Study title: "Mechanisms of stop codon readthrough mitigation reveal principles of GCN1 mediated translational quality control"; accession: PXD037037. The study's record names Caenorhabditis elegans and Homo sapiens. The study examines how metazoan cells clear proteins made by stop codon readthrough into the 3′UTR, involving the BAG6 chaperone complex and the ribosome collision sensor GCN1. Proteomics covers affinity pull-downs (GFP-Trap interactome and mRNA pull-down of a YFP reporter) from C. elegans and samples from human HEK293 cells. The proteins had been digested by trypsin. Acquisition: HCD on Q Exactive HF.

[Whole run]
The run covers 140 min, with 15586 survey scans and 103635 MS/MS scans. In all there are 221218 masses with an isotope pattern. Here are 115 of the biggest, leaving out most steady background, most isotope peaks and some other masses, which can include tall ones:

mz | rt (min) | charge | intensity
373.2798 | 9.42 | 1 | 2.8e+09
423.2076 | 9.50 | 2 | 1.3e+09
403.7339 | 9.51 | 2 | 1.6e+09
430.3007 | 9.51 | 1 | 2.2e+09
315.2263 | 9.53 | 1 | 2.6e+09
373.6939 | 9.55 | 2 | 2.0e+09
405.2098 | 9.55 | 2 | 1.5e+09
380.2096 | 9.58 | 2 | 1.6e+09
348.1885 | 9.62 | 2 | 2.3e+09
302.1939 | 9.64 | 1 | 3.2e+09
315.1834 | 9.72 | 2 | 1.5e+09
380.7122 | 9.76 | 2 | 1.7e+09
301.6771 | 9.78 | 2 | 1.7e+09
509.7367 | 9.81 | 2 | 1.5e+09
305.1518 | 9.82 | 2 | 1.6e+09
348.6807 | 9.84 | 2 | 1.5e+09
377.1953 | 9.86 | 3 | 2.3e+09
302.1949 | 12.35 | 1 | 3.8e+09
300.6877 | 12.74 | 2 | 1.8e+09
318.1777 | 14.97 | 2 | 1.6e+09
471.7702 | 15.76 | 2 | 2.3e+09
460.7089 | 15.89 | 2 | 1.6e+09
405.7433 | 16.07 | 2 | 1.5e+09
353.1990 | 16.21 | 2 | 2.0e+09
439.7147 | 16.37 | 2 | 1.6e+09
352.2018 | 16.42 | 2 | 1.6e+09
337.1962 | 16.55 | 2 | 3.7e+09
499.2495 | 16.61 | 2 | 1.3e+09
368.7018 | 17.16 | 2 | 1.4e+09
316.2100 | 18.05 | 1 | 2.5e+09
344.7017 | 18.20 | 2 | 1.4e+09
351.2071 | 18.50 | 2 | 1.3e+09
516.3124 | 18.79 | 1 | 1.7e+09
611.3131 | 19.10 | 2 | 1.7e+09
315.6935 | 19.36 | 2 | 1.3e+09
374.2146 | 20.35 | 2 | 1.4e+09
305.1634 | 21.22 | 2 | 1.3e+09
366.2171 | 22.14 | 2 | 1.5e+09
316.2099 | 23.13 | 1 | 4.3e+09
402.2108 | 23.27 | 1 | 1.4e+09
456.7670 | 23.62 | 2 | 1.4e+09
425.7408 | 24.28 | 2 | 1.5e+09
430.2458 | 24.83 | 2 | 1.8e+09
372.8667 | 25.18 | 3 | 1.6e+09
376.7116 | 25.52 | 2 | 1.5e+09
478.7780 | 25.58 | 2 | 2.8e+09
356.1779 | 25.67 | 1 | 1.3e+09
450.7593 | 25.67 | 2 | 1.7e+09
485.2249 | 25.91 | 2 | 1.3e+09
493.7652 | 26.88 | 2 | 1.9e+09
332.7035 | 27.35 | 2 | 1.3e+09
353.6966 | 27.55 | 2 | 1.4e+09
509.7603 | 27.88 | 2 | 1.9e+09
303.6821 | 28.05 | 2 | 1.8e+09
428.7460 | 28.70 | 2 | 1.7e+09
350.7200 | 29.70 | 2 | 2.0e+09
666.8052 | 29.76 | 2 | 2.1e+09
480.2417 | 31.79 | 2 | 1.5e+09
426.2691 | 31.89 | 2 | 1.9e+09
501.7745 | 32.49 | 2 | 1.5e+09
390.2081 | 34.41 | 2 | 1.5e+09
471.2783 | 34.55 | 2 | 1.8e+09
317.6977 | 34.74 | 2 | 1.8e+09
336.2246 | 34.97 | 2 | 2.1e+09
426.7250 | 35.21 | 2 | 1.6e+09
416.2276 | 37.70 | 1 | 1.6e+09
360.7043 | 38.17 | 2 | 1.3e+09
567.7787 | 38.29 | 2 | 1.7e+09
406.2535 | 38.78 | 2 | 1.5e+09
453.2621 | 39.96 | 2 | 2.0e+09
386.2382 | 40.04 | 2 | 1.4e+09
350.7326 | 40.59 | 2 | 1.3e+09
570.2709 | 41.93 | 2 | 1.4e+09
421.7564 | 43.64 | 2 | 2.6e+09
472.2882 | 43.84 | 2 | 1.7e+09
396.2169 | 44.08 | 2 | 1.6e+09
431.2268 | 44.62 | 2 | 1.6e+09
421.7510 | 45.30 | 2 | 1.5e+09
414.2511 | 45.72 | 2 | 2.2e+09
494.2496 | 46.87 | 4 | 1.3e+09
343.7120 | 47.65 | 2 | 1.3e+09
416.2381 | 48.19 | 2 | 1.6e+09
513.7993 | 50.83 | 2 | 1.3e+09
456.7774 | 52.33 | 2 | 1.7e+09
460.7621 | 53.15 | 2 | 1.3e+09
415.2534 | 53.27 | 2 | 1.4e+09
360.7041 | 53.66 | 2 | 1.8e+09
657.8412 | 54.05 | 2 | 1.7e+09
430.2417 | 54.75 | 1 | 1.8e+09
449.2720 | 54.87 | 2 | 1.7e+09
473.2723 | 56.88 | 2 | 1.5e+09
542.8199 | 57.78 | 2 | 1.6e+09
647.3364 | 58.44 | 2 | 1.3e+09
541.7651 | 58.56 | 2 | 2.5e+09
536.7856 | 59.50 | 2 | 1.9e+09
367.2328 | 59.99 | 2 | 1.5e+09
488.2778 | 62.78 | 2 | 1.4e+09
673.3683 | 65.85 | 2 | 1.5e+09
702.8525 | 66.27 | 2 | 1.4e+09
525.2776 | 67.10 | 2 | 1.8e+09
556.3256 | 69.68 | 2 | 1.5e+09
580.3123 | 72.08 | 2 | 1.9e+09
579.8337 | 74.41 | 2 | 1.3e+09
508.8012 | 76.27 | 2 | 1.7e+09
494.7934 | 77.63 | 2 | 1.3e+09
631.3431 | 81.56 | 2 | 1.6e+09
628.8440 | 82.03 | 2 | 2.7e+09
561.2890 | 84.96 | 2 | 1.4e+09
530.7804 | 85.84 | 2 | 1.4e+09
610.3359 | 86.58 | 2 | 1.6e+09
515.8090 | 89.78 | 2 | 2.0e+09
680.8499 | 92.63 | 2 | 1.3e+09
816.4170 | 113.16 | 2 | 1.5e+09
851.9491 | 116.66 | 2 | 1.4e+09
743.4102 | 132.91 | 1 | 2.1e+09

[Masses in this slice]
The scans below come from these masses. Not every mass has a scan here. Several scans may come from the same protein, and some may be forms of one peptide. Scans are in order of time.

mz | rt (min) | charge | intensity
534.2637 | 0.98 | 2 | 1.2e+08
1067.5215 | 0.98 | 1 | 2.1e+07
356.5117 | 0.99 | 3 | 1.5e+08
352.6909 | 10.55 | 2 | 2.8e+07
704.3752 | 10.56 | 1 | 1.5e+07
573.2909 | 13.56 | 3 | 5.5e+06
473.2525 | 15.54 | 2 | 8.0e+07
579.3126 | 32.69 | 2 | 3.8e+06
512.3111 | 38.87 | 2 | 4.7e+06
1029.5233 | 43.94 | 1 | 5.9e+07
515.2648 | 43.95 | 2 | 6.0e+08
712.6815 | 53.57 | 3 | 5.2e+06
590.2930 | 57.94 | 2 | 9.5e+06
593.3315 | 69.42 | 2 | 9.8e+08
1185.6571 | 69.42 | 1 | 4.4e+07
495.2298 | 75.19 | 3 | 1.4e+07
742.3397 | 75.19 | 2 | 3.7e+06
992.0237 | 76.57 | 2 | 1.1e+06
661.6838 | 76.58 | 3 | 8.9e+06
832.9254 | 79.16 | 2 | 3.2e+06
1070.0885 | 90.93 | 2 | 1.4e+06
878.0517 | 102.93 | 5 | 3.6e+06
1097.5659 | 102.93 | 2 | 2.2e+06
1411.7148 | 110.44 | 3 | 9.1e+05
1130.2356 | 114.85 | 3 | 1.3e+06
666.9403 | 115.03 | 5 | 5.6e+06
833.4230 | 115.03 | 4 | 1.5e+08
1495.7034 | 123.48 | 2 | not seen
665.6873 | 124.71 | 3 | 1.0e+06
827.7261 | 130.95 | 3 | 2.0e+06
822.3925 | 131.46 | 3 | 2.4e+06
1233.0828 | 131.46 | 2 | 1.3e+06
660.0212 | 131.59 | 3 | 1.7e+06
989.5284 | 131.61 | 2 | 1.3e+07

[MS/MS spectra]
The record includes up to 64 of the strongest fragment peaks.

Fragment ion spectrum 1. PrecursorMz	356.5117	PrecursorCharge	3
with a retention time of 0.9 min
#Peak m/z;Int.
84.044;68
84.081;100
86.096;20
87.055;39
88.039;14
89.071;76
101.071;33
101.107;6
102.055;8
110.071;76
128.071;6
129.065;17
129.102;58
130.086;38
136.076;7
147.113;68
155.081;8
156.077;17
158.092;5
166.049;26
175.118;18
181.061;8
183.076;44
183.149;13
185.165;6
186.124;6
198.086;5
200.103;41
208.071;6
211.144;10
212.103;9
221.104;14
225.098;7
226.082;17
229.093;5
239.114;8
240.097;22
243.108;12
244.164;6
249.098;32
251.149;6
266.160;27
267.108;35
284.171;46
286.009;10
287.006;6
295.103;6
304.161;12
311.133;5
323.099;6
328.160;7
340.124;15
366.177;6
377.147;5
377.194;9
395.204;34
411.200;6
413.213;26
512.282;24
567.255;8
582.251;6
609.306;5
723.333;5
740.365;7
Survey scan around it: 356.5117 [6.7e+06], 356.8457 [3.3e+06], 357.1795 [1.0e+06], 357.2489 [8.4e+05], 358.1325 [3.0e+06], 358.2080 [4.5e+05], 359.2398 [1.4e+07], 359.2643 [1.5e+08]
Plausible peptides:
* AQQNNVEHK, probability 99%
From: Small ribosomal subunit protein eS7 (RPS7, P62081, Homo sapiens)
Annotated peaks:
m/z 147.113: y1
m/z 284.171: y2
m/z 413.213: y3
m/z 512.282: y4
m/z 740.365: y6
m/z 200.103: b2
m/z 328.160: b3
m/z 129.102: y1-H2O
m/z 130.086: y1-NH3
m/z 266.160: y2-H2O
m/z 395.204: y3-H2O
m/z 183.076: b2-NH3
m/z 311.133: b3-NH3
m/z 366.177: internal-VEH
m/z 84.044: imm. E-H2O
m/z 84.081: imm. K-NH3
m/z 87.055: imm. N
m/z 101.071: imm. Q
m/z 101.107: imm. K
m/z 102.055: imm. E
m/z 110.071: imm. H

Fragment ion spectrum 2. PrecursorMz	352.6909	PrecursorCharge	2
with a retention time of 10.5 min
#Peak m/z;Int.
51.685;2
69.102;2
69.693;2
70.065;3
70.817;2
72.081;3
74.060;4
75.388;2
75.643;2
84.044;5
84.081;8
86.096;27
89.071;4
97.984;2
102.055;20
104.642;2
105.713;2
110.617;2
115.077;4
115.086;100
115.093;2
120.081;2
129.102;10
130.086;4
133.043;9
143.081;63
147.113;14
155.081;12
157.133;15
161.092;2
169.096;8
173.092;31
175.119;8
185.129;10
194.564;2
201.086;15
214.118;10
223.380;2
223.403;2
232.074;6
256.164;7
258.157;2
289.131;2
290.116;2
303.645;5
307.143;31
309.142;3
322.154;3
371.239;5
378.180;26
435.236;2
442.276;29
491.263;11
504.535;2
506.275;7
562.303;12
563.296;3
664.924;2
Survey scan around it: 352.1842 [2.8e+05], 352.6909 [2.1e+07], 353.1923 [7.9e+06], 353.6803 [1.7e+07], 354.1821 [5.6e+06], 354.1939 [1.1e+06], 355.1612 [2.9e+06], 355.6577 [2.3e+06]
Plausible peptides:
* AAALAC(+57.02)K, probability 99%
From: ATP-dependent RNA helicase DHX30 (DHX30, Q7L2E3, Homo sapiens)
Annotated peaks:
m/z 147.113: y1
m/z 307.143: y2
m/z 378.180: y3
m/z 491.263: y4
m/z 562.303: y5
m/z 143.081: b2
m/z 214.118: b3
m/z 129.102: y1-H2O
m/z 130.086: y1-NH3
m/z 289.131: y2-H2O
m/z 290.116: y2-NH3
m/z 115.086: a2
m/z 157.133: internal-AL-CO
m/z 185.129: internal-AL
m/z 232.074: internal-AC(+57.02)
m/z 256.164: internal-AAL
m/z 84.081: imm. K-NH3
m/z 86.096: imm. L/I
m/z 133.043: imm. C(cam)

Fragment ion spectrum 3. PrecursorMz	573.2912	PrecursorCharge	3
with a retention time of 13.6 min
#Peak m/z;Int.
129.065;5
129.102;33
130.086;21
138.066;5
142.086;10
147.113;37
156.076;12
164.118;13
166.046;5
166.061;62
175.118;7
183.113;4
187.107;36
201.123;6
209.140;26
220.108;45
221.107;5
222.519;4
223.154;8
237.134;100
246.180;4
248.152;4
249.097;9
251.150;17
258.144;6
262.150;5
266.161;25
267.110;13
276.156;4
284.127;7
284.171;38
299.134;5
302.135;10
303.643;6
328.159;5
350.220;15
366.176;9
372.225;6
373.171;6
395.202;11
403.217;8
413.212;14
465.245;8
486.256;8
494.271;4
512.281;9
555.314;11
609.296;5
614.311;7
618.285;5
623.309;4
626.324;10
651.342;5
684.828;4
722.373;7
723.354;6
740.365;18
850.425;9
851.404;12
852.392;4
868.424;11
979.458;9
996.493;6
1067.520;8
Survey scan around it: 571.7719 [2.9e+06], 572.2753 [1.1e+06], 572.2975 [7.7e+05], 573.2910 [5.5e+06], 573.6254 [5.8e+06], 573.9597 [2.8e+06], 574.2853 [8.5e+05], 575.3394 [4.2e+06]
Relative to scan 1, this peptide measures about 650.34 Da heavier. Shared peaks include scan 1's y1, y2, y3, y4 and y6.
Plausible peptides:
* VHLDK(+58.01)AQQNNVEHK, probability 75%
From: Small ribosomal subunit protein eS7 (RPS7, P62081, Homo sapiens), if the peptide is right
Annotated peaks:
m/z 147.113: y1
m/z 284.171: y2
m/z 413.212: y3
m/z 512.281: y4
m/z 626.324: y5
m/z 740.365: y6
m/z 868.424: y7
m/z 996.493: y8
m/z 1067.520: y9
m/z 684.828: y11++
m/z 237.134: b2
m/z 350.220: b3
m/z 465.245: b4
m/z 651.342: b5
m/z 722.373: b6
m/z 129.102: y1-H2O
m/z 130.086: y1-NH3
m/z 266.161: y2-H2O
m/z 395.202: y3-H2O
m/z 494.271: y4-H2O
m/z 609.296: y5-NH3
m/z 851.404: y7-NH3
m/z 979.458: y8-NH3
m/z 209.140: a2
m/z 223.154: internal-HL-CO
m/z 249.097: internal-EH-H2O
m/z 251.150: internal-HL
m/z 258.144: internal-K(+58.01)A
m/z 267.110: internal-EH
m/z 302.135: internal-DK(+58.01)
m/z 328.159: internal-AQQ
m/z 366.176: internal-HLD
m/z 373.171: internal-DK(+58.01)A
m/z 486.256: internal-LDK(+58.01)A

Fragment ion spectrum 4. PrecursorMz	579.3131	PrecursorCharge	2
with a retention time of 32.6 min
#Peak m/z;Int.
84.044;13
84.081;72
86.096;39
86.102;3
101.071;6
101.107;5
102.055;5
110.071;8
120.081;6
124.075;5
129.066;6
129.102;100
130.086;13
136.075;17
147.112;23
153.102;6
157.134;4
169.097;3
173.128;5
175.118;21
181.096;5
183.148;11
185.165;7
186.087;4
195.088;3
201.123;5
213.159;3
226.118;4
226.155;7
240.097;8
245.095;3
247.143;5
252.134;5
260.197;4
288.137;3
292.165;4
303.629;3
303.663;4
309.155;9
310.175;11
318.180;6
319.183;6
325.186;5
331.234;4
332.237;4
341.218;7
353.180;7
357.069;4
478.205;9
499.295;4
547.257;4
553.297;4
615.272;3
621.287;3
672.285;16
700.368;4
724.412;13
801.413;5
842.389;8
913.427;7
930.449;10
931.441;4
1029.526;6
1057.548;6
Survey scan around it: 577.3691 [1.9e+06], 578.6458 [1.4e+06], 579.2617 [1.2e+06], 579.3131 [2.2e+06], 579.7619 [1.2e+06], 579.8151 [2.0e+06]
Plausible peptides:
* KVETFSGVYK, probability 99%
From: Small ribosomal subunit protein eS7 (RPS7, P62081, Homo sapiens)
Annotated peaks:
m/z 147.112: y1
m/z 310.175: y2
m/z 553.297: y5
m/z 700.368: y6
m/z 801.413: y7
m/z 930.449: y8
m/z 1029.526: y9
m/z 129.102: y1-H2O
m/z 130.086: y1-NH3
m/z 292.165: y2-H2O
m/z 913.427: y8-NH3
m/z 101.107: a1
m/z 84.044: imm. E-H2O
m/z 84.081: imm. K-NH3
m/z 102.055: imm. E
m/z 120.081: imm. F
m/z 136.075: imm. Y

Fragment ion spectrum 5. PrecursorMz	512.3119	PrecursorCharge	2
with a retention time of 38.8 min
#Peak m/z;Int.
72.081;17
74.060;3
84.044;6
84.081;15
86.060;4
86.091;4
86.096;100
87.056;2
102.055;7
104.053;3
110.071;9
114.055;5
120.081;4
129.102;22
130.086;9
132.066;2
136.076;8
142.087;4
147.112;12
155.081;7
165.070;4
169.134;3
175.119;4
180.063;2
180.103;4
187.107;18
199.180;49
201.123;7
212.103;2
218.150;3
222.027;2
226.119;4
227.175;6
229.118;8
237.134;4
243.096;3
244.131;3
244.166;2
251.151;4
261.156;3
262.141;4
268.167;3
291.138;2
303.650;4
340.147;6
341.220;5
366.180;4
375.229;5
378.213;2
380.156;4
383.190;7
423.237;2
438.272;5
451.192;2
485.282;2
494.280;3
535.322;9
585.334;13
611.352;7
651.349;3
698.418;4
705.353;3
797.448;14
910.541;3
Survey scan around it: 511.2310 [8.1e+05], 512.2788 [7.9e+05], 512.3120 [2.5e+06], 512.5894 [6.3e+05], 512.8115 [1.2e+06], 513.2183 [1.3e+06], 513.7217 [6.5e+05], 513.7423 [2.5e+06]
Plausible peptides:
* LIK(+58.01)VHLDK, probability 75%
From: Small ribosomal subunit protein eS7 (RPS7, P62081, Homo sapiens), if the peptide is right
Annotated peaks:
m/z 147.112: y1
m/z 262.141: y2
m/z 375.229: y3
m/z 611.352: y5
m/z 797.448: y6
m/z 910.541: y7
m/z 227.175: b2
m/z 129.102: y1-H2O
m/z 130.086: y1-NH3
m/z 244.131: y2-H2O
m/z 494.280: y4-H2O
m/z 199.180: a2
m/z 201.123: internal-LD-CO
m/z 229.118: internal-LD
m/z 237.134: internal-VH
m/z 251.151: internal-HL
m/z 366.180: internal-HLD
m/z 423.237: internal-K(+58.01)VH
m/z 72.081: imm. V
m/z 84.081: imm. K-NH3
m/z 86.096: imm. L/I
m/z 110.071: imm. H

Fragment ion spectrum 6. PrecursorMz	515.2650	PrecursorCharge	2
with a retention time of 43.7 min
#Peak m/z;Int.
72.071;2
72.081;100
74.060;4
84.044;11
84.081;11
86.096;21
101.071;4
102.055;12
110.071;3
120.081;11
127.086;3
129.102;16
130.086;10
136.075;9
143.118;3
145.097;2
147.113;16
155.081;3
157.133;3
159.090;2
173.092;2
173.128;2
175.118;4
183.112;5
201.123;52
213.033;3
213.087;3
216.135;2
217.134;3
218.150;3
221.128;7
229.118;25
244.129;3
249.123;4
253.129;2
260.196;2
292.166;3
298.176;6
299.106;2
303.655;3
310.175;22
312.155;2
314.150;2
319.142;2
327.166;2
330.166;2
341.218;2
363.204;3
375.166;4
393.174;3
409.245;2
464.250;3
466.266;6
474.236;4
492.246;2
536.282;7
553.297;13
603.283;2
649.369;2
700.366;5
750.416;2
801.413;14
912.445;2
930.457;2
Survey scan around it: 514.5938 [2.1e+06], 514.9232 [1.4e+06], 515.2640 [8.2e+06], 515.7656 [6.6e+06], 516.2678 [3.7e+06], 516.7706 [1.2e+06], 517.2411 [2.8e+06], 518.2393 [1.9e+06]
Relative to scan 4, this peptide measures about 128.10 Da lighter. Shared peaks include that scan's y1, y2, y5, y6, y7 and y8.
Plausible peptides:
* VETFSGVYK, probability 99%
From: Small ribosomal subunit protein eS7 (RPS7, P62081, Homo sapiens)
Annotated peaks:
m/z 147.113: y1
m/z 310.175: y2
m/z 409.245: y3
m/z 466.266: y4
m/z 553.297: y5
m/z 700.366: y6
m/z 801.413: y7
m/z 930.457: y8
m/z 229.118: b2
m/z 330.166: b3
m/z 129.102: y1-H2O
m/z 130.086: y1-NH3
m/z 292.166: y2-H2O
m/z 912.445: y8-H2O
m/z 312.155: b3-H2O
m/z 603.283: b6-H2O
m/z 201.123: a2
m/z 221.128: internal-TF-CO
m/z 244.129: internal-SGV
m/z 249.123: internal-TF
m/z 393.174: internal-TFSG
m/z 72.081: imm. V
m/z 74.060: imm. T
m/z 84.044: imm. E-H2O
m/z 84.081: imm. K-NH3
m/z 102.055: imm. E
m/z 120.081: imm. F
m/z 136.075: imm. Y

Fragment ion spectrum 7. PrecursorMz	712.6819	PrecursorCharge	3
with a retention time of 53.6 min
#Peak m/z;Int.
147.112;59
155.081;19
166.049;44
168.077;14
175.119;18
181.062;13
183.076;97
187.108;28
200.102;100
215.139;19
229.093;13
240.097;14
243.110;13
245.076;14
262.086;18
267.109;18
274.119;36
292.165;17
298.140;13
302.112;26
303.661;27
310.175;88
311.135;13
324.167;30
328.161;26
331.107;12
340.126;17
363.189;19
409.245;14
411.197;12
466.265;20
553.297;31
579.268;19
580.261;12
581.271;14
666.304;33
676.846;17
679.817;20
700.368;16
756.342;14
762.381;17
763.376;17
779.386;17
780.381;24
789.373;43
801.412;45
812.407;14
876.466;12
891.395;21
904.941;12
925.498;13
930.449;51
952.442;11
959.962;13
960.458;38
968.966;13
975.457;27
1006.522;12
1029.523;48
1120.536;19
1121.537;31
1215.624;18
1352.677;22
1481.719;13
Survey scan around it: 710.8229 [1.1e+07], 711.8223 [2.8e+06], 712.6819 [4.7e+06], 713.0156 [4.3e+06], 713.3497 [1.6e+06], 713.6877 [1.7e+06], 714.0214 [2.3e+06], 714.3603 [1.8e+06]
Compared with scan 4, the neutral mass is about 978.41 Da heavier. Recurring here: that scan's y1, y2, y5, y6, y7, y8 and y9.
Plausible peptides:
* AQQNNVEHK(+58.01)VETFSGVYK, probability 75%
From: Small ribosomal subunit protein eS7 (RPS7, P62081, Homo sapiens), if the peptide is right
Annotated peaks:
m/z 147.112: y1
m/z 310.175: y2
m/z 409.245: y3
m/z 466.265: y4
m/z 553.297: y5
m/z 700.368: y6
m/z 801.412: y7
m/z 930.449: y8
m/z 1029.523: y9
m/z 1215.624: y10
m/z 1352.677: y11
m/z 676.846: y11++
m/z 1481.719: y12
m/z 904.941: y15++
m/z 968.966: y16++
m/z 200.102: b2
m/z 328.161: b3
m/z 292.165: y2-H2O
m/z 959.962: y16-H2O++
m/z 960.458: y16-NH3++
m/z 183.076: b2-NH3
m/z 311.135: b3-NH3
m/z 229.093: internal-NN
m/z 243.110: internal-QN
m/z 267.109: internal-EH
m/z 324.167: internal-HK(+58.01)

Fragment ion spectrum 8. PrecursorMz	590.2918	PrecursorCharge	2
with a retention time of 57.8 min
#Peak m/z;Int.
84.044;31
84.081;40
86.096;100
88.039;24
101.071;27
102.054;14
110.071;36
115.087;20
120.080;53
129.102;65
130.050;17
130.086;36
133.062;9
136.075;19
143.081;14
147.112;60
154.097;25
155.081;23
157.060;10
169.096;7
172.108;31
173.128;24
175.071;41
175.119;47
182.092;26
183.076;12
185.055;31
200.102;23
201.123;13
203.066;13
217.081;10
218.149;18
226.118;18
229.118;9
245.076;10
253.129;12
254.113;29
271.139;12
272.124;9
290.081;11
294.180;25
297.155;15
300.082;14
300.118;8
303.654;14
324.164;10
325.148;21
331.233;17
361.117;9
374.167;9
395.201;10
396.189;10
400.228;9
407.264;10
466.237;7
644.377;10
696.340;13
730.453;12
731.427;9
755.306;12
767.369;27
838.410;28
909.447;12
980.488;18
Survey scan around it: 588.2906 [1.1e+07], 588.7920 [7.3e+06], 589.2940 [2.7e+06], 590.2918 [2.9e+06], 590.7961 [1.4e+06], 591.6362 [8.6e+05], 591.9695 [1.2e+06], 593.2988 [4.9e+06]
Plausible peptides:
* QAAAAAC(+57.02)Q(+0.98)LFK, probability 99%
From: ATP-dependent RNA helicase DHX30 (DHX30, Q7L2E3, Homo sapiens)
Annotated peaks:
m/z 147.112: y1
m/z 294.180: y2
m/z 407.264: y3
m/z 696.340: y5
m/z 767.369: y6
m/z 838.410: y7
m/z 909.447: y8
m/z 980.488: y9
m/z 200.102: b2
m/z 271.139: b3
m/z 129.102: y1-H2O
m/z 130.086: y1-NH3
m/z 182.092: b2-H2O
m/z 183.076: b2-NH3
m/z 253.129: b3-H2O
m/z 254.113: b3-NH3
m/z 324.164: b4-H2O
m/z 325.148: b4-NH3
m/z 395.201: b5-H2O
m/z 396.189: b5-NH3
m/z 466.237: b6-H2O
m/z 755.306: b8-H2O
m/z 101.071: a1
m/z 172.108: a2
m/z 115.087: internal-AA-CO
m/z 143.081: internal-AA
m/z 290.081: internal-C(+57.02)Q(+0.98)
m/z 361.117: internal-AC(+57.02)Q(+0.98)
m/z 84.044: imm. Q-NH3
m/z 84.081: imm. K-NH3
m/z 86.096: imm. L/I
m/z 120.080: imm. F

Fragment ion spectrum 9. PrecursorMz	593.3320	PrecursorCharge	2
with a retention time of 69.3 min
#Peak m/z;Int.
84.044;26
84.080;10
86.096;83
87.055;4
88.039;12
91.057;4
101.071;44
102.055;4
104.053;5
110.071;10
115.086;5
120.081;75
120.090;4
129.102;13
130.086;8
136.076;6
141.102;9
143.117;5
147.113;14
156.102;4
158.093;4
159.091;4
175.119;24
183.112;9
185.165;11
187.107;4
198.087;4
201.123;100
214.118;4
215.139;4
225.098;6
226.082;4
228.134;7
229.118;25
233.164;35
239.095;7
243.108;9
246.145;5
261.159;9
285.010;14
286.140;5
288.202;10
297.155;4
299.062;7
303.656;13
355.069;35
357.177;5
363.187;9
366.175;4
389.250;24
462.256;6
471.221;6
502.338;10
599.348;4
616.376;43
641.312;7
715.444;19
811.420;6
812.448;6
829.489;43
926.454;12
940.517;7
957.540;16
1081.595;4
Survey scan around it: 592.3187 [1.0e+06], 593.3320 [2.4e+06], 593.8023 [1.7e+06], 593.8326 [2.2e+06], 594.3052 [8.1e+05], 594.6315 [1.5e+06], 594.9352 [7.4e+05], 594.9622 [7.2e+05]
Plausible peptides:
* DLQNVNITLR, probability 99%
From: Prohibitin 1 (PHB1, P35232, Homo sapiens) (or a close relative)
Annotated peaks:
m/z 175.119: y1
m/z 288.202: y2
m/z 389.250: y3
m/z 502.338: y4
m/z 616.376: y5
m/z 715.444: y6
m/z 829.489: y7
m/z 957.540: y8
m/z 229.118: b2
m/z 357.177: b3
m/z 471.221: b4
m/z 158.093: y1-NH3
m/z 599.348: y5-NH3
m/z 940.517: y8-NH3
m/z 88.039: a1
m/z 201.123: a2
m/z 214.118: internal-NV
m/z 215.139: internal-IT
m/z 228.134: internal-NI
m/z 243.108: internal-QN
m/z 84.044: imm. Q-NH3
m/z 86.096: imm. L/I
m/z 87.055: imm. N
m/z 101.071: imm. Q

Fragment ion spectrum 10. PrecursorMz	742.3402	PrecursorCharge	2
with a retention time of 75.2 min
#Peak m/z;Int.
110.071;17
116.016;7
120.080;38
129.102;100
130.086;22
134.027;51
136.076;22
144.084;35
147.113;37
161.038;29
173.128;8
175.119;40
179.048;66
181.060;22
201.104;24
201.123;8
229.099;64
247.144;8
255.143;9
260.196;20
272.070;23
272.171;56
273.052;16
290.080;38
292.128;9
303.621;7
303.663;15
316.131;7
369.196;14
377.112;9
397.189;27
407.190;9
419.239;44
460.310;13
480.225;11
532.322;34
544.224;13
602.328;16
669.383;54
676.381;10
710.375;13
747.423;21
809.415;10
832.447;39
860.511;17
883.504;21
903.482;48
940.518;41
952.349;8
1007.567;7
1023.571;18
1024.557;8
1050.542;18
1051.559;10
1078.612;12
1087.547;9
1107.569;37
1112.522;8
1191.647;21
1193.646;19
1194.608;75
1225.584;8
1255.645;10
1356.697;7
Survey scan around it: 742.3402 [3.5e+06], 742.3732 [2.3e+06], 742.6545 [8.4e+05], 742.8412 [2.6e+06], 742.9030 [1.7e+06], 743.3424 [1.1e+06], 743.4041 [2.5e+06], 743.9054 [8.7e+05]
Plausible peptides:
* C(+57.02)Q(+0.98)SGFAYHLFPR, probability 99%
From: ATP-dependent RNA helicase DHX30 (DHX30, Q7L2E3, Homo sapiens)
Annotated peaks:
m/z 175.119: y1
m/z 272.171: y2
m/z 419.239: y3
m/z 532.322: y4
m/z 669.383: y5
m/z 832.447: y6
m/z 903.482: y7
m/z 1050.542: y8
m/z 1107.569: y9
m/z 1194.608: y10
m/z 290.080: b2
m/z 377.112: b3
m/z 952.349: b8
m/z 255.143: y2-NH3
m/z 272.070: b2-H2O
m/z 273.052: b2-NH3
m/z 292.128: internal-SGF
m/z 110.071: imm. H
m/z 120.080: imm. F
m/z 136.076: imm. Y

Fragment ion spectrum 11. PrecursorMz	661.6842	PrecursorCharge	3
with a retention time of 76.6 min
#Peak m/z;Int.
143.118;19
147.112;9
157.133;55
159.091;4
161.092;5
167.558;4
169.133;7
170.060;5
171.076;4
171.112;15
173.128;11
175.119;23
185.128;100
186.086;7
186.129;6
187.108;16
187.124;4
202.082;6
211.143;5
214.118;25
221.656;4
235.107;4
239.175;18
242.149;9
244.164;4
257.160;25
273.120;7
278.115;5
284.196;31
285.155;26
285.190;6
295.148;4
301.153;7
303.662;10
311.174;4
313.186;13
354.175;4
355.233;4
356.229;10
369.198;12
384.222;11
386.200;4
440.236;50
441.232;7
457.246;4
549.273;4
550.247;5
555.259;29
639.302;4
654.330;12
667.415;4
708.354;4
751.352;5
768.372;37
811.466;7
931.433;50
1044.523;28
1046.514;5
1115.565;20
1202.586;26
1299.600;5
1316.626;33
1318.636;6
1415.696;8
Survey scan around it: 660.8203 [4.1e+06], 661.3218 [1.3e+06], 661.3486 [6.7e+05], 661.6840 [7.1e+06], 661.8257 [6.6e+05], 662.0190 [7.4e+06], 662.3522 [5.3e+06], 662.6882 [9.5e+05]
Plausible peptides:
* LAVAGGVVNSALYNVDAGHR, probability 99%
From: Prohibitin 1 (PHB1, P35232, Homo sapiens)
Annotated peaks:
m/z 175.119: y1
m/z 369.198: y3
m/z 440.236: y4
m/z 555.259: y5
m/z 654.330: y6
m/z 768.372: y7
m/z 931.433: y8
m/z 1044.523: y9
m/z 1115.565: y10
m/z 1202.586: y11
m/z 1316.626: y12
m/z 1415.696: y13
m/z 708.354: y13++
m/z 185.128: b2
m/z 284.196: b3
m/z 355.233: b4
m/z 667.415: b8
m/z 295.148: y2-NH3
m/z 751.352: y7-NH3
m/z 549.273: y10-H2O++
m/z 1299.600: y12-NH3
m/z 157.133: a2
m/z 143.118: internal-AV-CO
m/z 171.112: internal-AV
m/z 186.086: internal-AGG
m/z 202.082: internal-NS
m/z 214.118: internal-VN
m/z 242.149: internal-AVA
m/z 273.120: internal-NSA
m/z 278.115: internal-YN
m/z 285.155: internal-VAGG
m/z 313.186: internal-VVN
m/z 386.200: internal-NSAL

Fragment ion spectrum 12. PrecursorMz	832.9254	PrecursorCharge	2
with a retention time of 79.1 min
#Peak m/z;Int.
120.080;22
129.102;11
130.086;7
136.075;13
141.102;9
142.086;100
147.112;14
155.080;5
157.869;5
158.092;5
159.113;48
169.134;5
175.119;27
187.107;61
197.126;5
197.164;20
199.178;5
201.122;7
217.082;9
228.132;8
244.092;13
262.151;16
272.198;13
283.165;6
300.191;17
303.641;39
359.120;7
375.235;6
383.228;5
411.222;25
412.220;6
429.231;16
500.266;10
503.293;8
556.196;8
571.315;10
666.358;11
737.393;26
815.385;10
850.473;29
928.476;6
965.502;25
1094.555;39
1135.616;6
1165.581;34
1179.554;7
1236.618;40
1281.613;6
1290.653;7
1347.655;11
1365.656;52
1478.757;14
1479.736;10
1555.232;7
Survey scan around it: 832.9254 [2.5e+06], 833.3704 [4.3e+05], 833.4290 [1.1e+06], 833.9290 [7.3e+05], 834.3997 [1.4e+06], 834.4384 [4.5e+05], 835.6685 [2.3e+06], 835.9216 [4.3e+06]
Plausible peptides:
* K(+58.01)LEAAEDIAYQLSR, probability 75%
From: Prohibitin 1 (PHB1, P35232, Homo sapiens), if the peptide is right
Annotated peaks:
m/z 175.119: y1
m/z 262.151: y2
m/z 375.235: y3
m/z 503.293: y4
m/z 666.358: y5
m/z 737.393: y6
m/z 850.473: y7
m/z 965.502: y8
m/z 1094.555: y9
m/z 1165.581: y10
m/z 1236.618: y11
m/z 1365.656: y12
m/z 1478.757: y13
m/z 300.191: b2
m/z 429.231: b3
m/z 500.266: b4
m/z 571.315: b5
m/z 815.385: b7
m/z 928.476: b8
m/z 158.092: y1-NH3
m/z 1347.655: y12-H2O
m/z 283.165: b2-NH3
m/z 411.222: b3-H2O
m/z 159.113: a1
m/z 272.198: a2
m/z 201.122: internal-LS
m/z 136.075: imm. Y

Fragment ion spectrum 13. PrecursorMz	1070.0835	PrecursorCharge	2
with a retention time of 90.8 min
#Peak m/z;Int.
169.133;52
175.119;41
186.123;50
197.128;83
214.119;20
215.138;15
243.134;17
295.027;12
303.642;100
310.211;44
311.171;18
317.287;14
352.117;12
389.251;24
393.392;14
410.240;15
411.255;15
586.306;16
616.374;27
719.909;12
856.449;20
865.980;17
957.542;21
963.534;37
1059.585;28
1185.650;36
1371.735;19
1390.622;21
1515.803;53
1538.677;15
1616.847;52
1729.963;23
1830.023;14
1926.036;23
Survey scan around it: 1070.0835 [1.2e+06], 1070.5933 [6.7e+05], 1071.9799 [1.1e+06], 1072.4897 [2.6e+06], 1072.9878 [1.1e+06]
Compared with scan 9, the neutral mass is about 953.50 Da heavier. Recurring here: that scan's y1, y3, y5 and y8.
Plausible peptides:
* NVPVITGSK(+58.01)DLQNVNITLR, probability 75%
From: Prohibitin 1 (PHB1, P35232, Homo sapiens), if the peptide is right
Annotated peaks:
m/z 175.119: y1
m/z 389.251: y3
m/z 616.374: y5
m/z 957.542: y8
m/z 1185.650: y10
m/z 1371.735: y11
m/z 1515.803: y13
m/z 1616.847: y14
m/z 1729.963: y15
m/z 1926.036: y17
m/z 963.534: y17++
m/z 214.119: b2
m/z 311.171: b3
m/z 410.240: b4
m/z 186.123: a2
m/z 169.133: internal-VP-CO
m/z 197.128: internal-VP
m/z 215.138: internal-IT
m/z 310.211: internal-PVI
m/z 411.255: internal-PVIT

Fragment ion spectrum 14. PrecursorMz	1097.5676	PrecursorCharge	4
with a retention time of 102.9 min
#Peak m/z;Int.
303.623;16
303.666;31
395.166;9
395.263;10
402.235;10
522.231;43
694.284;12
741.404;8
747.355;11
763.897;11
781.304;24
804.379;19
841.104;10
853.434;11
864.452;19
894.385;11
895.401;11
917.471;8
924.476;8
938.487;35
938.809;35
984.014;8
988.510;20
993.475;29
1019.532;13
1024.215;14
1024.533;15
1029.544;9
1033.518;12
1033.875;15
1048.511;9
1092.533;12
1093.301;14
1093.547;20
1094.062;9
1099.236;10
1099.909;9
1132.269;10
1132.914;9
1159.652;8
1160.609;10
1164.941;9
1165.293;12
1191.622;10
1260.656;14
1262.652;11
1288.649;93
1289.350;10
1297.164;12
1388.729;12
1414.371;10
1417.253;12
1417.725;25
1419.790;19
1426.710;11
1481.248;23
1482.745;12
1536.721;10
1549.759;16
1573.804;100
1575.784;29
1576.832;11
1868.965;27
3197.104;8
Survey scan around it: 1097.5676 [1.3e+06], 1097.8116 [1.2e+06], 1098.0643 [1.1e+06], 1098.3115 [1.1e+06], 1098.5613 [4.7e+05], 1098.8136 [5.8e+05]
Plausible peptides:
* RGPVWQEAPQLPVDPHRDTILNAIEQHPVVVISGDTGC(+57.02)GK selected as M+1, probability 90%
From: ATP-dependent RNA helicase DHX30 (DHX30, Q7L2E3, Homo sapiens)
Annotated peaks:
m/z 522.231: y5
m/z 694.284: y7
m/z 781.304: y8
m/z 894.385: y9
m/z 993.475: y10
m/z 1092.533: y11
m/z 1191.622: y12
m/z 1288.649: y13
m/z 938.487: y26+++
m/z 853.434: b7
m/z 924.476: b8
m/z 1262.652: b11
m/z 1573.804: b14
m/z 1260.656: b22++
m/z 864.452: b23+++
m/z 1417.253: b25++
m/z 1481.248: b26++
m/z 1033.518: b27+++
m/z 1164.941: b31+++
m/z 1536.721: y15-NH3
m/z 395.166: internal-EQH
m/z 395.263: internal-PVVV

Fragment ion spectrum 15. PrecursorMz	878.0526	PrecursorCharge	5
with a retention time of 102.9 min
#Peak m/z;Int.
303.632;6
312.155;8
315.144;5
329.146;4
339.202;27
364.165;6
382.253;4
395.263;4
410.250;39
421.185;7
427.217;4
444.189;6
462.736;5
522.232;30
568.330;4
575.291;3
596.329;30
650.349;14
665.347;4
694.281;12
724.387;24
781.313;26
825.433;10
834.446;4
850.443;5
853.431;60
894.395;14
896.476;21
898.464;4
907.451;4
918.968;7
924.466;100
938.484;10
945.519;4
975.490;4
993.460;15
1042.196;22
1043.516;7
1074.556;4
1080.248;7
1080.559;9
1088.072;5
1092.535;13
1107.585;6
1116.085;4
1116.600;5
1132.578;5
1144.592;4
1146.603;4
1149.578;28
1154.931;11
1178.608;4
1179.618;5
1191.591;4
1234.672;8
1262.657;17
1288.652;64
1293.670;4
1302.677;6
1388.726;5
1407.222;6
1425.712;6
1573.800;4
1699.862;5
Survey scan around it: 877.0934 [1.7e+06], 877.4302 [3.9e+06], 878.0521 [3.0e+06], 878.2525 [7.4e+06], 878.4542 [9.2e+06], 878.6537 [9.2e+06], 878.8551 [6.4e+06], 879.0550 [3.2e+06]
Plausible peptides:
* RGPVWQEAPQLPVDPHRDTILNAIEQHPVVVISGDTGC(+57.02)GK, probability 99%
From: ATP-dependent RNA helicase DHX30 (DHX30, Q7L2E3, Homo sapiens)
Annotated peaks:
m/z 364.165: y3
m/z 421.185: y4
m/z 522.232: y5
m/z 694.281: y7
m/z 781.313: y8
m/z 894.395: y9
m/z 993.460: y10
m/z 1092.535: y11
m/z 1191.591: y12
m/z 1288.652: y13
m/z 1425.712: y14
m/z 1407.222: y26++
m/z 938.484: y26+++
m/z 1042.196: y29+++
m/z 1154.931: y32+++
m/z 1178.608: y33+++
m/z 410.250: b4
m/z 596.329: b5
m/z 724.387: b6
m/z 853.431: b7
m/z 427.217: b7++
m/z 924.466: b8
m/z 462.736: b8++
m/z 1149.578: b10
m/z 575.291: b10++
m/z 1262.657: b11
m/z 1573.800: b14
m/z 382.253: a4
m/z 568.330: a5
m/z 825.433: a7
m/z 896.476: a8
m/z 1234.672: a11
m/z 312.155: internal-PVD
m/z 315.144: internal-WQ
m/z 329.146: internal-QEA
m/z 339.202: internal-PQL
m/z 395.263: internal-PVVV
m/z 444.189: internal-WQE
m/z 650.349: internal-PQLPVD

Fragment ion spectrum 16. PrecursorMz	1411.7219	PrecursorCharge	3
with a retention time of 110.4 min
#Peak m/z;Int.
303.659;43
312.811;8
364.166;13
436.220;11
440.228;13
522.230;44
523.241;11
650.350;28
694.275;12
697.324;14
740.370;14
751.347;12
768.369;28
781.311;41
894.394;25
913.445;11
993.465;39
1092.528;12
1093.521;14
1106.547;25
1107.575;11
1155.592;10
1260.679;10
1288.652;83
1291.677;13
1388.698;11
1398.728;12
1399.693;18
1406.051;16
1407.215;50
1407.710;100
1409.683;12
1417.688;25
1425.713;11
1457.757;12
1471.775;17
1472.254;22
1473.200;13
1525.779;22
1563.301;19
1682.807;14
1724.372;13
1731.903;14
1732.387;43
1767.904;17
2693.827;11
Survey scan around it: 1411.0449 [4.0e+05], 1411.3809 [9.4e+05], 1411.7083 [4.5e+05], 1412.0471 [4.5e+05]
Plausible peptides:
* GPVWQEAPQLPVDPHRDTILN(+0.98)AIEQHPVVVISGDTGC(+57.02)GK selected as M+2, probability 85%
From: ATP-dependent RNA helicase DHX30 (DHX30, Q7L2E3, Homo sapiens)
Annotated peaks:
m/z 364.166: y3
m/z 522.230: y5
m/z 694.275: y7
m/z 781.311: y8
m/z 894.394: y9
m/z 1092.528: y11
m/z 1288.652: y13
m/z 1425.713: y14
m/z 1682.807: y16
m/z 1407.710: y26++
m/z 1563.301: y29++
m/z 1732.387: y32++
m/z 1767.904: y33++
m/z 440.228: b4
m/z 697.324: b6
m/z 768.369: b7
m/z 993.465: b9
m/z 1106.547: b10
m/z 1417.688: b13
m/z 1472.254: b26++
m/z 1398.728: y26-H2O++
m/z 751.347: b7-NH3
m/z 1399.693: b13-H2O
m/z 740.370: a7
m/z 650.350: internal-PQLPVD

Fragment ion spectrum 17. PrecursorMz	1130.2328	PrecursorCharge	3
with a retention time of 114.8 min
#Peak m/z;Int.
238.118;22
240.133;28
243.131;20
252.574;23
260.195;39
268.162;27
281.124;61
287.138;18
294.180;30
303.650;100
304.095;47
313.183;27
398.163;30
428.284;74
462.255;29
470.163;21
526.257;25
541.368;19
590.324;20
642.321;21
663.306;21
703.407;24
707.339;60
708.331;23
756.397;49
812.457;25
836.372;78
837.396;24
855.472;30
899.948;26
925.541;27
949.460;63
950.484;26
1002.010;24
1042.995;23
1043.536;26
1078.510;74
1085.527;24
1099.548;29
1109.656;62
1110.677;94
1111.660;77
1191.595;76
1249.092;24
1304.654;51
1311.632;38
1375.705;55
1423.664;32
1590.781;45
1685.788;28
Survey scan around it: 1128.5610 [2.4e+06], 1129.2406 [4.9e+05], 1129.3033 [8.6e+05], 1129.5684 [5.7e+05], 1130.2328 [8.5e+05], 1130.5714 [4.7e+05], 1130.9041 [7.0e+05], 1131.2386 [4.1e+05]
Plausible peptides:
* IVKPNGEK(+58.01)PDEFESGISQALLELEMNSDLK, probability 15%
* IVK(+58.01)PNGEKPDEFESGISQALLELEMNSDLK, probability 15%
From: Small ribosomal subunit protein eS7 (RPS7, P62081, Homo sapiens), if the peptide is right
Annotated peaks (top candidate):
m/z 260.195: y2
m/z 462.255: y4
m/z 707.339: y6
m/z 836.372: y7
m/z 949.460: y8
m/z 1078.510: y9
m/z 1191.595: y10
m/z 1304.654: y11
m/z 1375.705: y12
m/z 1590.781: y14
m/z 1685.788: b15
m/z 899.948: b16++
m/z 1042.995: b19++
m/z 1099.548: b20++
m/z 268.162: b5-NH3++
m/z 313.183: internal-QAL
m/z 398.163: internal-PNGE

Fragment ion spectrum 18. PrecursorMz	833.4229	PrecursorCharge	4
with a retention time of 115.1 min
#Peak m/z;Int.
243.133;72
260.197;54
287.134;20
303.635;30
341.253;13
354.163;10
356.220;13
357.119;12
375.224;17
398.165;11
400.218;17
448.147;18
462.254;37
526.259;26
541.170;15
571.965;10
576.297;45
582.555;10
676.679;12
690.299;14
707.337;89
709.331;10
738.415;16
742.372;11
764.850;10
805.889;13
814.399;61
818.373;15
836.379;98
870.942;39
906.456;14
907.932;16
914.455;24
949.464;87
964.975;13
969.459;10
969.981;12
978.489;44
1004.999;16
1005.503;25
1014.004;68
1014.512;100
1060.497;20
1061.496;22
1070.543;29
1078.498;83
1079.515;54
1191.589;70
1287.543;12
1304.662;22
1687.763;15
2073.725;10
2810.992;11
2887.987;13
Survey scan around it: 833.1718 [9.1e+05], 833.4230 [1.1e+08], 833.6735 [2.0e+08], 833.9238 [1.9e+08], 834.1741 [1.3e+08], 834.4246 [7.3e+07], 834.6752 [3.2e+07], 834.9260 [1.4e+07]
Plausible peptides:
* IVKPNGEKPDEFESGISQALLELEMNSDLK, probability 99%
From: Small ribosomal subunit protein eS7 (RPS7, P62081, Homo sapiens)
Annotated peaks:
m/z 260.197: y2
m/z 375.224: y3
m/z 462.254: y4
m/z 576.297: y5
m/z 707.337: y6
m/z 836.379: y7
m/z 949.464: y8
m/z 1078.498: y9
m/z 1191.589: y10
m/z 1304.662: y11
m/z 341.253: b3
m/z 738.415: b7
m/z 742.372: b13++
m/z 814.399: b15++
m/z 870.942: b16++
m/z 914.455: b17++
m/z 978.489: b18++
m/z 1014.004: b19++
m/z 1070.543: b20++
m/z 818.373: y7-H2O
m/z 1060.497: y9-H2O
m/z 805.889: b15-NH3++
m/z 969.981: b18-NH3++
m/z 1004.999: b19-H2O++
m/z 243.133: internal-LE
m/z 287.134: internal-SQA
m/z 356.220: internal-LLE
m/z 398.165: internal-PNGE
m/z 400.218: internal-ISQA
m/z 448.147: internal-MNSD
m/z 526.259: internal-PNGEK
m/z 1005.503: b19-H2O++ isotope
m/z 1014.512: b19++ isotope
m/z 1061.496: y9-H2O isotope

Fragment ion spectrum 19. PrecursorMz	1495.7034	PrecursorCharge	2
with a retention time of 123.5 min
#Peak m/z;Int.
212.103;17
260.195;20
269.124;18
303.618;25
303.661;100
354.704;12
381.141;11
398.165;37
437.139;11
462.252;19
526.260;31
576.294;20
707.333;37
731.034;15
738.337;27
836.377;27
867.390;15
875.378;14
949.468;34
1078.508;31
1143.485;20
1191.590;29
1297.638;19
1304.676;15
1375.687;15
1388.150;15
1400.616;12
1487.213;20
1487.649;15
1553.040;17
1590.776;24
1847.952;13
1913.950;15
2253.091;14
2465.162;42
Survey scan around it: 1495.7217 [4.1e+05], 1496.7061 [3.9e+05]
Compared with scan 18, the neutral mass is about 340.27 Da lighter. Shared peaks include that scan's y4, y5, y6, y7, y8, y9, y10 and y11.
Plausible peptides:
* PNGEKPDEFESGISQALLELEMNSDLK, probability 90%
From: Small ribosomal subunit protein eS7 (RPS7, P62081, Homo sapiens)
Annotated peaks:
m/z 260.195: y2
m/z 462.252: y4
m/z 576.294: y5
m/z 707.333: y6
m/z 836.377: y7
m/z 949.468: y8
m/z 1078.508: y9
m/z 1191.590: y10
m/z 1304.676: y11
m/z 1375.687: y12
m/z 1590.776: y14
m/z 1847.952: y17
m/z 2253.091: y20
m/z 2465.162: y22
m/z 212.103: b2
m/z 269.124: b3
m/z 398.165: b4
m/z 526.260: b5
m/z 738.337: b7
m/z 867.390: b8
m/z 1143.485: b10
m/z 1400.616: b13
m/z 1487.649: b14
m/z 381.141: b4-NH3
m/z 1487.213: precursor-NH3++

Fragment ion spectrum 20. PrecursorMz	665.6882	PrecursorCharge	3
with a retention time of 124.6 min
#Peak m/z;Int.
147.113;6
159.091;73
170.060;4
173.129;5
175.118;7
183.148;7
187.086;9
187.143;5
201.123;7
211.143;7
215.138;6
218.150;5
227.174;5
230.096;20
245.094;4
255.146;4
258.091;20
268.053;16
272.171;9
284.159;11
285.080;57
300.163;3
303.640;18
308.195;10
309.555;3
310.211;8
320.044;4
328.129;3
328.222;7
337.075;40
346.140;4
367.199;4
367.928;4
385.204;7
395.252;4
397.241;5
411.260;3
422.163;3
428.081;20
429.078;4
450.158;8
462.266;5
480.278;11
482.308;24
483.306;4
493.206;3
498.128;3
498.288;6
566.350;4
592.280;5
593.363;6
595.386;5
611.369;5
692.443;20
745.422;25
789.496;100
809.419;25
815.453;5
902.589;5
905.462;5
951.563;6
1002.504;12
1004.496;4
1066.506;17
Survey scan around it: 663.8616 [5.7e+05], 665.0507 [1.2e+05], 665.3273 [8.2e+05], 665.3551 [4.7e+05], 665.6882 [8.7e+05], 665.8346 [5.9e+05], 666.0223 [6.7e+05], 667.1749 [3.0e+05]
Plausible peptides:
* LSTLTLLWPC(+57.02)PM(+15.99)TFVAK selected as M+1, probability 70%
From: ATP-dependent RNA helicase DHX30 (DHX30, Q7L2E3, Homo sapiens), if the peptide is right
Annotated peaks:
m/z 147.113: y1
m/z 218.150: y2
m/z 809.419: y7
m/z 1066.506: y9
m/z 201.123: b2
m/z 745.422: y7-CH4SO
m/z 1002.504: y9-CH4SO
m/z 284.159: b3-H2O
m/z 397.241: b4-H2O
m/z 498.288: b5-H2O
m/z 173.129: a2
m/z 310.211: internal-LTL-H2O
m/z 328.222: internal-LTL
m/z 346.140: internal-PM(+15.99)T
m/z 592.280: internal-PM(+15.99)TFV
m/z 159.091: imm. W

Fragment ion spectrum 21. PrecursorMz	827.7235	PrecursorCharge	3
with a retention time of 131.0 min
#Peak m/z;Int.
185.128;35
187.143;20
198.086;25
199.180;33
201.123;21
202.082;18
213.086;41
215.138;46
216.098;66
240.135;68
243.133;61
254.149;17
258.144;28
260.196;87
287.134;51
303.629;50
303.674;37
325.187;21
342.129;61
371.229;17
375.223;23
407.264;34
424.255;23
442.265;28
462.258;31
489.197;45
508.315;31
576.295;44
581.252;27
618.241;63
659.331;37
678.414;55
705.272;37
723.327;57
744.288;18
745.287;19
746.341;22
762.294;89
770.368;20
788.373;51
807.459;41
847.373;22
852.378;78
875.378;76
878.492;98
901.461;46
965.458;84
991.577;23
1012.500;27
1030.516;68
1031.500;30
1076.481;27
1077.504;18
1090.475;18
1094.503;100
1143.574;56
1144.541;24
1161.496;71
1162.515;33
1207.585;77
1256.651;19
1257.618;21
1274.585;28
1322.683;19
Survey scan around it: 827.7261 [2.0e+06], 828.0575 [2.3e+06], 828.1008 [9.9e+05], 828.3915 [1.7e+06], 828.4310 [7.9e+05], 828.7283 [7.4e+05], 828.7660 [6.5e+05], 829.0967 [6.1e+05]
Against scan 19, the neutral mass is about 509.24 Da lighter. Recurring here: scan 19's y2, y4 and y5.
Plausible peptides:
* PDEFESGISQALLELEM(+15.99)NSDLK, probability 99%
From: Small ribosomal subunit protein eS7 (RPS7, P62081, Homo sapiens)
Annotated peaks:
m/z 260.196: y2
m/z 375.223: y3
m/z 462.258: y4
m/z 576.295: y5
m/z 723.327: y6
m/z 852.378: y7
m/z 965.458: y8
m/z 1094.503: y9
m/z 1207.585: y10
m/z 213.086: b2
m/z 342.129: b3
m/z 489.197: b4
m/z 618.241: b5
m/z 705.272: b6
m/z 762.294: b7
m/z 875.378: b8
m/z 1090.475: b10
m/z 1161.496: b11
m/z 1274.585: b12
m/z 659.331: y6-CH4SO
m/z 788.373: y7-CH4SO
m/z 901.461: y8-CH4SO
m/z 1076.481: y9-H2O
m/z 744.288: b7-H2O
m/z 185.128: internal-AL
m/z 198.086: internal-SQ-H2O
m/z 201.123: internal-IS
m/z 202.082: internal-NS
m/z 215.138: internal-LE-CO
m/z 216.098: internal-SQ
m/z 240.135: internal-SGI-H2O
m/z 243.133: internal-LE
m/z 258.144: internal-SGI
m/z 287.134: internal-SQA

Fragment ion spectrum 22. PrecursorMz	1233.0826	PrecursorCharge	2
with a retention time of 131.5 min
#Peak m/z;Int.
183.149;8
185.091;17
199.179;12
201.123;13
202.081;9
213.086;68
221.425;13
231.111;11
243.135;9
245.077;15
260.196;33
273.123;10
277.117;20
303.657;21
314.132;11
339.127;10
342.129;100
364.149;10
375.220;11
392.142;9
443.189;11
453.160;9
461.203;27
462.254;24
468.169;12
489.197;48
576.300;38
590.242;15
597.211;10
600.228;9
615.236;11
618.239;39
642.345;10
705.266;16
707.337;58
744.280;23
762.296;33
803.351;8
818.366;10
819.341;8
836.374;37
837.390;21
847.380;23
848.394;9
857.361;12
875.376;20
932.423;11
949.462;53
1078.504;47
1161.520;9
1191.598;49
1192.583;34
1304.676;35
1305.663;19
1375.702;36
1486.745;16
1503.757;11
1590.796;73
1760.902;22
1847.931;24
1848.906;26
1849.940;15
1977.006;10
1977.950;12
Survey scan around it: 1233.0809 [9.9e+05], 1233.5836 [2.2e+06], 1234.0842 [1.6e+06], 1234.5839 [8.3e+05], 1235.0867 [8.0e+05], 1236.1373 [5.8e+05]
Against scan 21, this peptide measures about 16.00 Da lighter. Recurring here: scan 21's b5, b6, b7, b8, y2, y3, y4 and y5. Moved by the same mass: scan 21's y6 to 707.337, y7 to 836.374, y8 to 949.462, y9 to 1078.504, y10 to 1191.598.
Plausible peptides:
* PDEFESGISQALLELEMNSDLK, probability 98%
From: Small ribosomal subunit protein eS7 (RPS7, P62081, Homo sapiens)
Annotated peaks:
m/z 260.196: y2
m/z 375.220: y3
m/z 462.254: y4
m/z 576.300: y5
m/z 707.337: y6
m/z 836.374: y7
m/z 949.462: y8
m/z 1078.504: y9
m/z 1191.598: y10
m/z 1304.676: y11
m/z 1375.702: y12
m/z 1503.757: y13
m/z 1590.796: y14
m/z 1760.902: y16
m/z 1847.931: y17
m/z 1977.006: y18
m/z 213.086: b2
m/z 342.129: b3
m/z 489.197: b4
m/z 618.239: b5
m/z 705.266: b6
m/z 762.296: b7
m/z 875.376: b8
m/z 818.366: y7-H2O
m/z 819.341: y7-NH3
m/z 932.423: y8-NH3
m/z 1486.745: y13-NH3
m/z 600.228: b5-H2O
m/z 744.280: b7-H2O
m/z 857.361: b8-H2O
m/z 185.091: a2
m/z 314.132: a3
m/z 461.203: a4
m/z 590.242: a5
m/z 847.380: a8
m/z 201.123: internal-IS
m/z 202.081: internal-NS
m/z 243.135: internal-LE
m/z 245.077: internal-DE
m/z 277.117: internal-EF
m/z 364.149: internal-FES
m/z 392.142: internal-DEF

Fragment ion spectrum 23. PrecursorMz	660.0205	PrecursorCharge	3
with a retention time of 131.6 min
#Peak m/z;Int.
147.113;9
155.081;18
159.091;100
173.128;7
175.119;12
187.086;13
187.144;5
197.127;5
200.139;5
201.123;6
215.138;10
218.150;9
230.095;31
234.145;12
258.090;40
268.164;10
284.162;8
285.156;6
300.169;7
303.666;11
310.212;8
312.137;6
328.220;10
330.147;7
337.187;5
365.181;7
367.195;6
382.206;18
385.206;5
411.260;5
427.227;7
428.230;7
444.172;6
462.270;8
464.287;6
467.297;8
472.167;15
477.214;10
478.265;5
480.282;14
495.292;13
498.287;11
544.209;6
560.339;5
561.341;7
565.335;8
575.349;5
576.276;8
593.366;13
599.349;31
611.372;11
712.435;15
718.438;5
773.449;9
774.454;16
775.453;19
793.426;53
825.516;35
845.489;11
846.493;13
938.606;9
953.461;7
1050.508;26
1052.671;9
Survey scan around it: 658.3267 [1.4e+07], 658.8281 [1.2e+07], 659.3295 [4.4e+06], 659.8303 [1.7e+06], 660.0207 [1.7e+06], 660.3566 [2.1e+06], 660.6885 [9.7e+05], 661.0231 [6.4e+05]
Plausible peptides:
* LSTLTLLWPC(+57.02)PMTFVAK, probability 99%
From: ATP-dependent RNA helicase DHX30 (DHX30, Q7L2E3, Homo sapiens)
Annotated peaks:
m/z 147.113: y1
m/z 218.150: y2
m/z 464.287: y4
m/z 565.335: y5
m/z 793.426: y7
m/z 953.461: y8
m/z 1050.508: y9
m/z 201.123: b2
m/z 200.139: y2-H2O
m/z 284.162: b3-H2O
m/z 498.287: b5-H2O
m/z 611.372: b6-H2O
m/z 173.128: a2
m/z 312.137: internal-PMT-H2O
m/z 330.147: internal-PMT
m/z 444.172: internal-WPC(+57.02)
m/z 477.214: internal-PMTF
m/z 159.091: imm. W

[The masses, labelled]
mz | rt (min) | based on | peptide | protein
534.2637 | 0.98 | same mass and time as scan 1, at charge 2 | AQQNNVEHK | RPS7
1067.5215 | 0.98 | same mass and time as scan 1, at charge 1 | AQQNNVEHK | RPS7
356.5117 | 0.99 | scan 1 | AQQNNVEHK | RPS7
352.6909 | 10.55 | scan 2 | AAALAC(+57.02)K | DHX30
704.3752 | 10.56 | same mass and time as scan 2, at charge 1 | AAALAC(+57.02)K | DHX30
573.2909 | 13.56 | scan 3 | VHLDK(+58.01)AQQNNVEHK (uncertain) | RPS7, if the peptide is right
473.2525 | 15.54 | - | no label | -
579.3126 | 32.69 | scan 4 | KVETFSGVYK | RPS7
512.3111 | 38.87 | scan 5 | LIK(+58.01)VHLDK (uncertain) | RPS7, if the peptide is right
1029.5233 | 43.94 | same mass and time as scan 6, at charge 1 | VETFSGVYK | RPS7
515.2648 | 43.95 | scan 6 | VETFSGVYK | RPS7
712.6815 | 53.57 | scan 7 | AQQNNVEHK(+58.01)VETFSGVYK (uncertain) | RPS7, if the peptide is right
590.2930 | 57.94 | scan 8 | QAAAAAC(+57.02)Q(+0.98)LFK | DHX30
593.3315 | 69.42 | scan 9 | DLQNVNITLR | PHB1 (or a close relative)
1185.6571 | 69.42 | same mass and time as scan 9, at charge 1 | DLQNVNITLR | PHB1 (or a close relative)
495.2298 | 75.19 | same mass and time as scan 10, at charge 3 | C(+57.02)Q(+0.98)SGFAYHLFPR | DHX30
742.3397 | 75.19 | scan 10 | C(+57.02)Q(+0.98)SGFAYHLFPR | DHX30
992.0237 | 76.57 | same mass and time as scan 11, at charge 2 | LAVAGGVVNSALYNVDAGHR | PHB1
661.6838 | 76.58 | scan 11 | LAVAGGVVNSALYNVDAGHR | PHB1
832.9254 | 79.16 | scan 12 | K(+58.01)LEAAEDIAYQLSR (uncertain) | PHB1, if the peptide is right
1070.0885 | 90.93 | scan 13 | NVPVITGSK(+58.01)DLQNVNITLR (uncertain) | PHB1, if the peptide is right
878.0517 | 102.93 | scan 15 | RGPVWQEAPQLPVDPHRDTILNAIEQHPVVVISGDTGC(+57.02)GK | DHX30
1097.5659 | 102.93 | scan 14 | RGPVWQEAPQLPVDPHRDTILNAIEQHPVVVISGDTGC(+57.02)GK selected as M+1 | DHX30
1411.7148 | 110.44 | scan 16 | GPVWQEAPQLPVDPHRDTILN(+0.98)AIEQHPVVVISGDTGC(+57.02)GK selected as M+2 | DHX30
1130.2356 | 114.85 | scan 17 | IVKPNGEK(+58.01)PDEFESGISQALLELEMNSDLK (only a guess) | RPS7, if the peptide is right
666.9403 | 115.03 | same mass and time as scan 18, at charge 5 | IVKPNGEKPDEFESGISQALLELEMNSDLK | RPS7
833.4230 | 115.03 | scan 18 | IVKPNGEKPDEFESGISQALLELEMNSDLK | RPS7
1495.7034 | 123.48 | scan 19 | PNGEKPDEFESGISQALLELEMNSDLK | RPS7
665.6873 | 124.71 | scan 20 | LSTLTLLWPC(+57.02)PM(+15.99)TFVAK selected as M+1 (uncertain) | DHX30, if the peptide is right
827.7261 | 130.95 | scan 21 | PDEFESGISQALLELEM(+15.99)NSDLK | RPS7
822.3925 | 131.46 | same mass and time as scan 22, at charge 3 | PDEFESGISQALLELEMNSDLK | RPS7
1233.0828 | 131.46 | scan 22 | PDEFESGISQALLELEMNSDLK | RPS7
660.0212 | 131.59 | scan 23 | LSTLTLLWPC(+57.02)PMTFVAK | DHX30
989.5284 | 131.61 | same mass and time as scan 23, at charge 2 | LSTLTLLWPC(+57.02)PMTFVAK | DHX30

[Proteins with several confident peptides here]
- Scans 1, 4, 6, 18, 19, 21 and 22: 6 peptides of Small ribosomal subunit protein eS7 (RPS7, P62081, Homo sapiens). These scans cover residues 8-37 and 161-178 of its 194 residues. Scans 3, 5, 7 and 17 may belong here too.
- Scans 2, 8, 10, 14, 15, 16 and 23: 6 peptides of ATP-dependent RNA helicase DHX30 (DHX30, Q7L2E3, Homo sapiens). These scans cover residues 112-122, 277-293, 304-310, 424-463 and 786-797 of its 1194 residues. Scan 20 may belong here too.
- Scans 9 and 11: 2 peptides of Prohibitin 1 (PHB1, P35232, Homo sapiens). These scans cover residues 16-35 and 84-93 of its 272 residues. 1 of the peptides could also come from a close relative. Scans 12 and 13 may belong here too.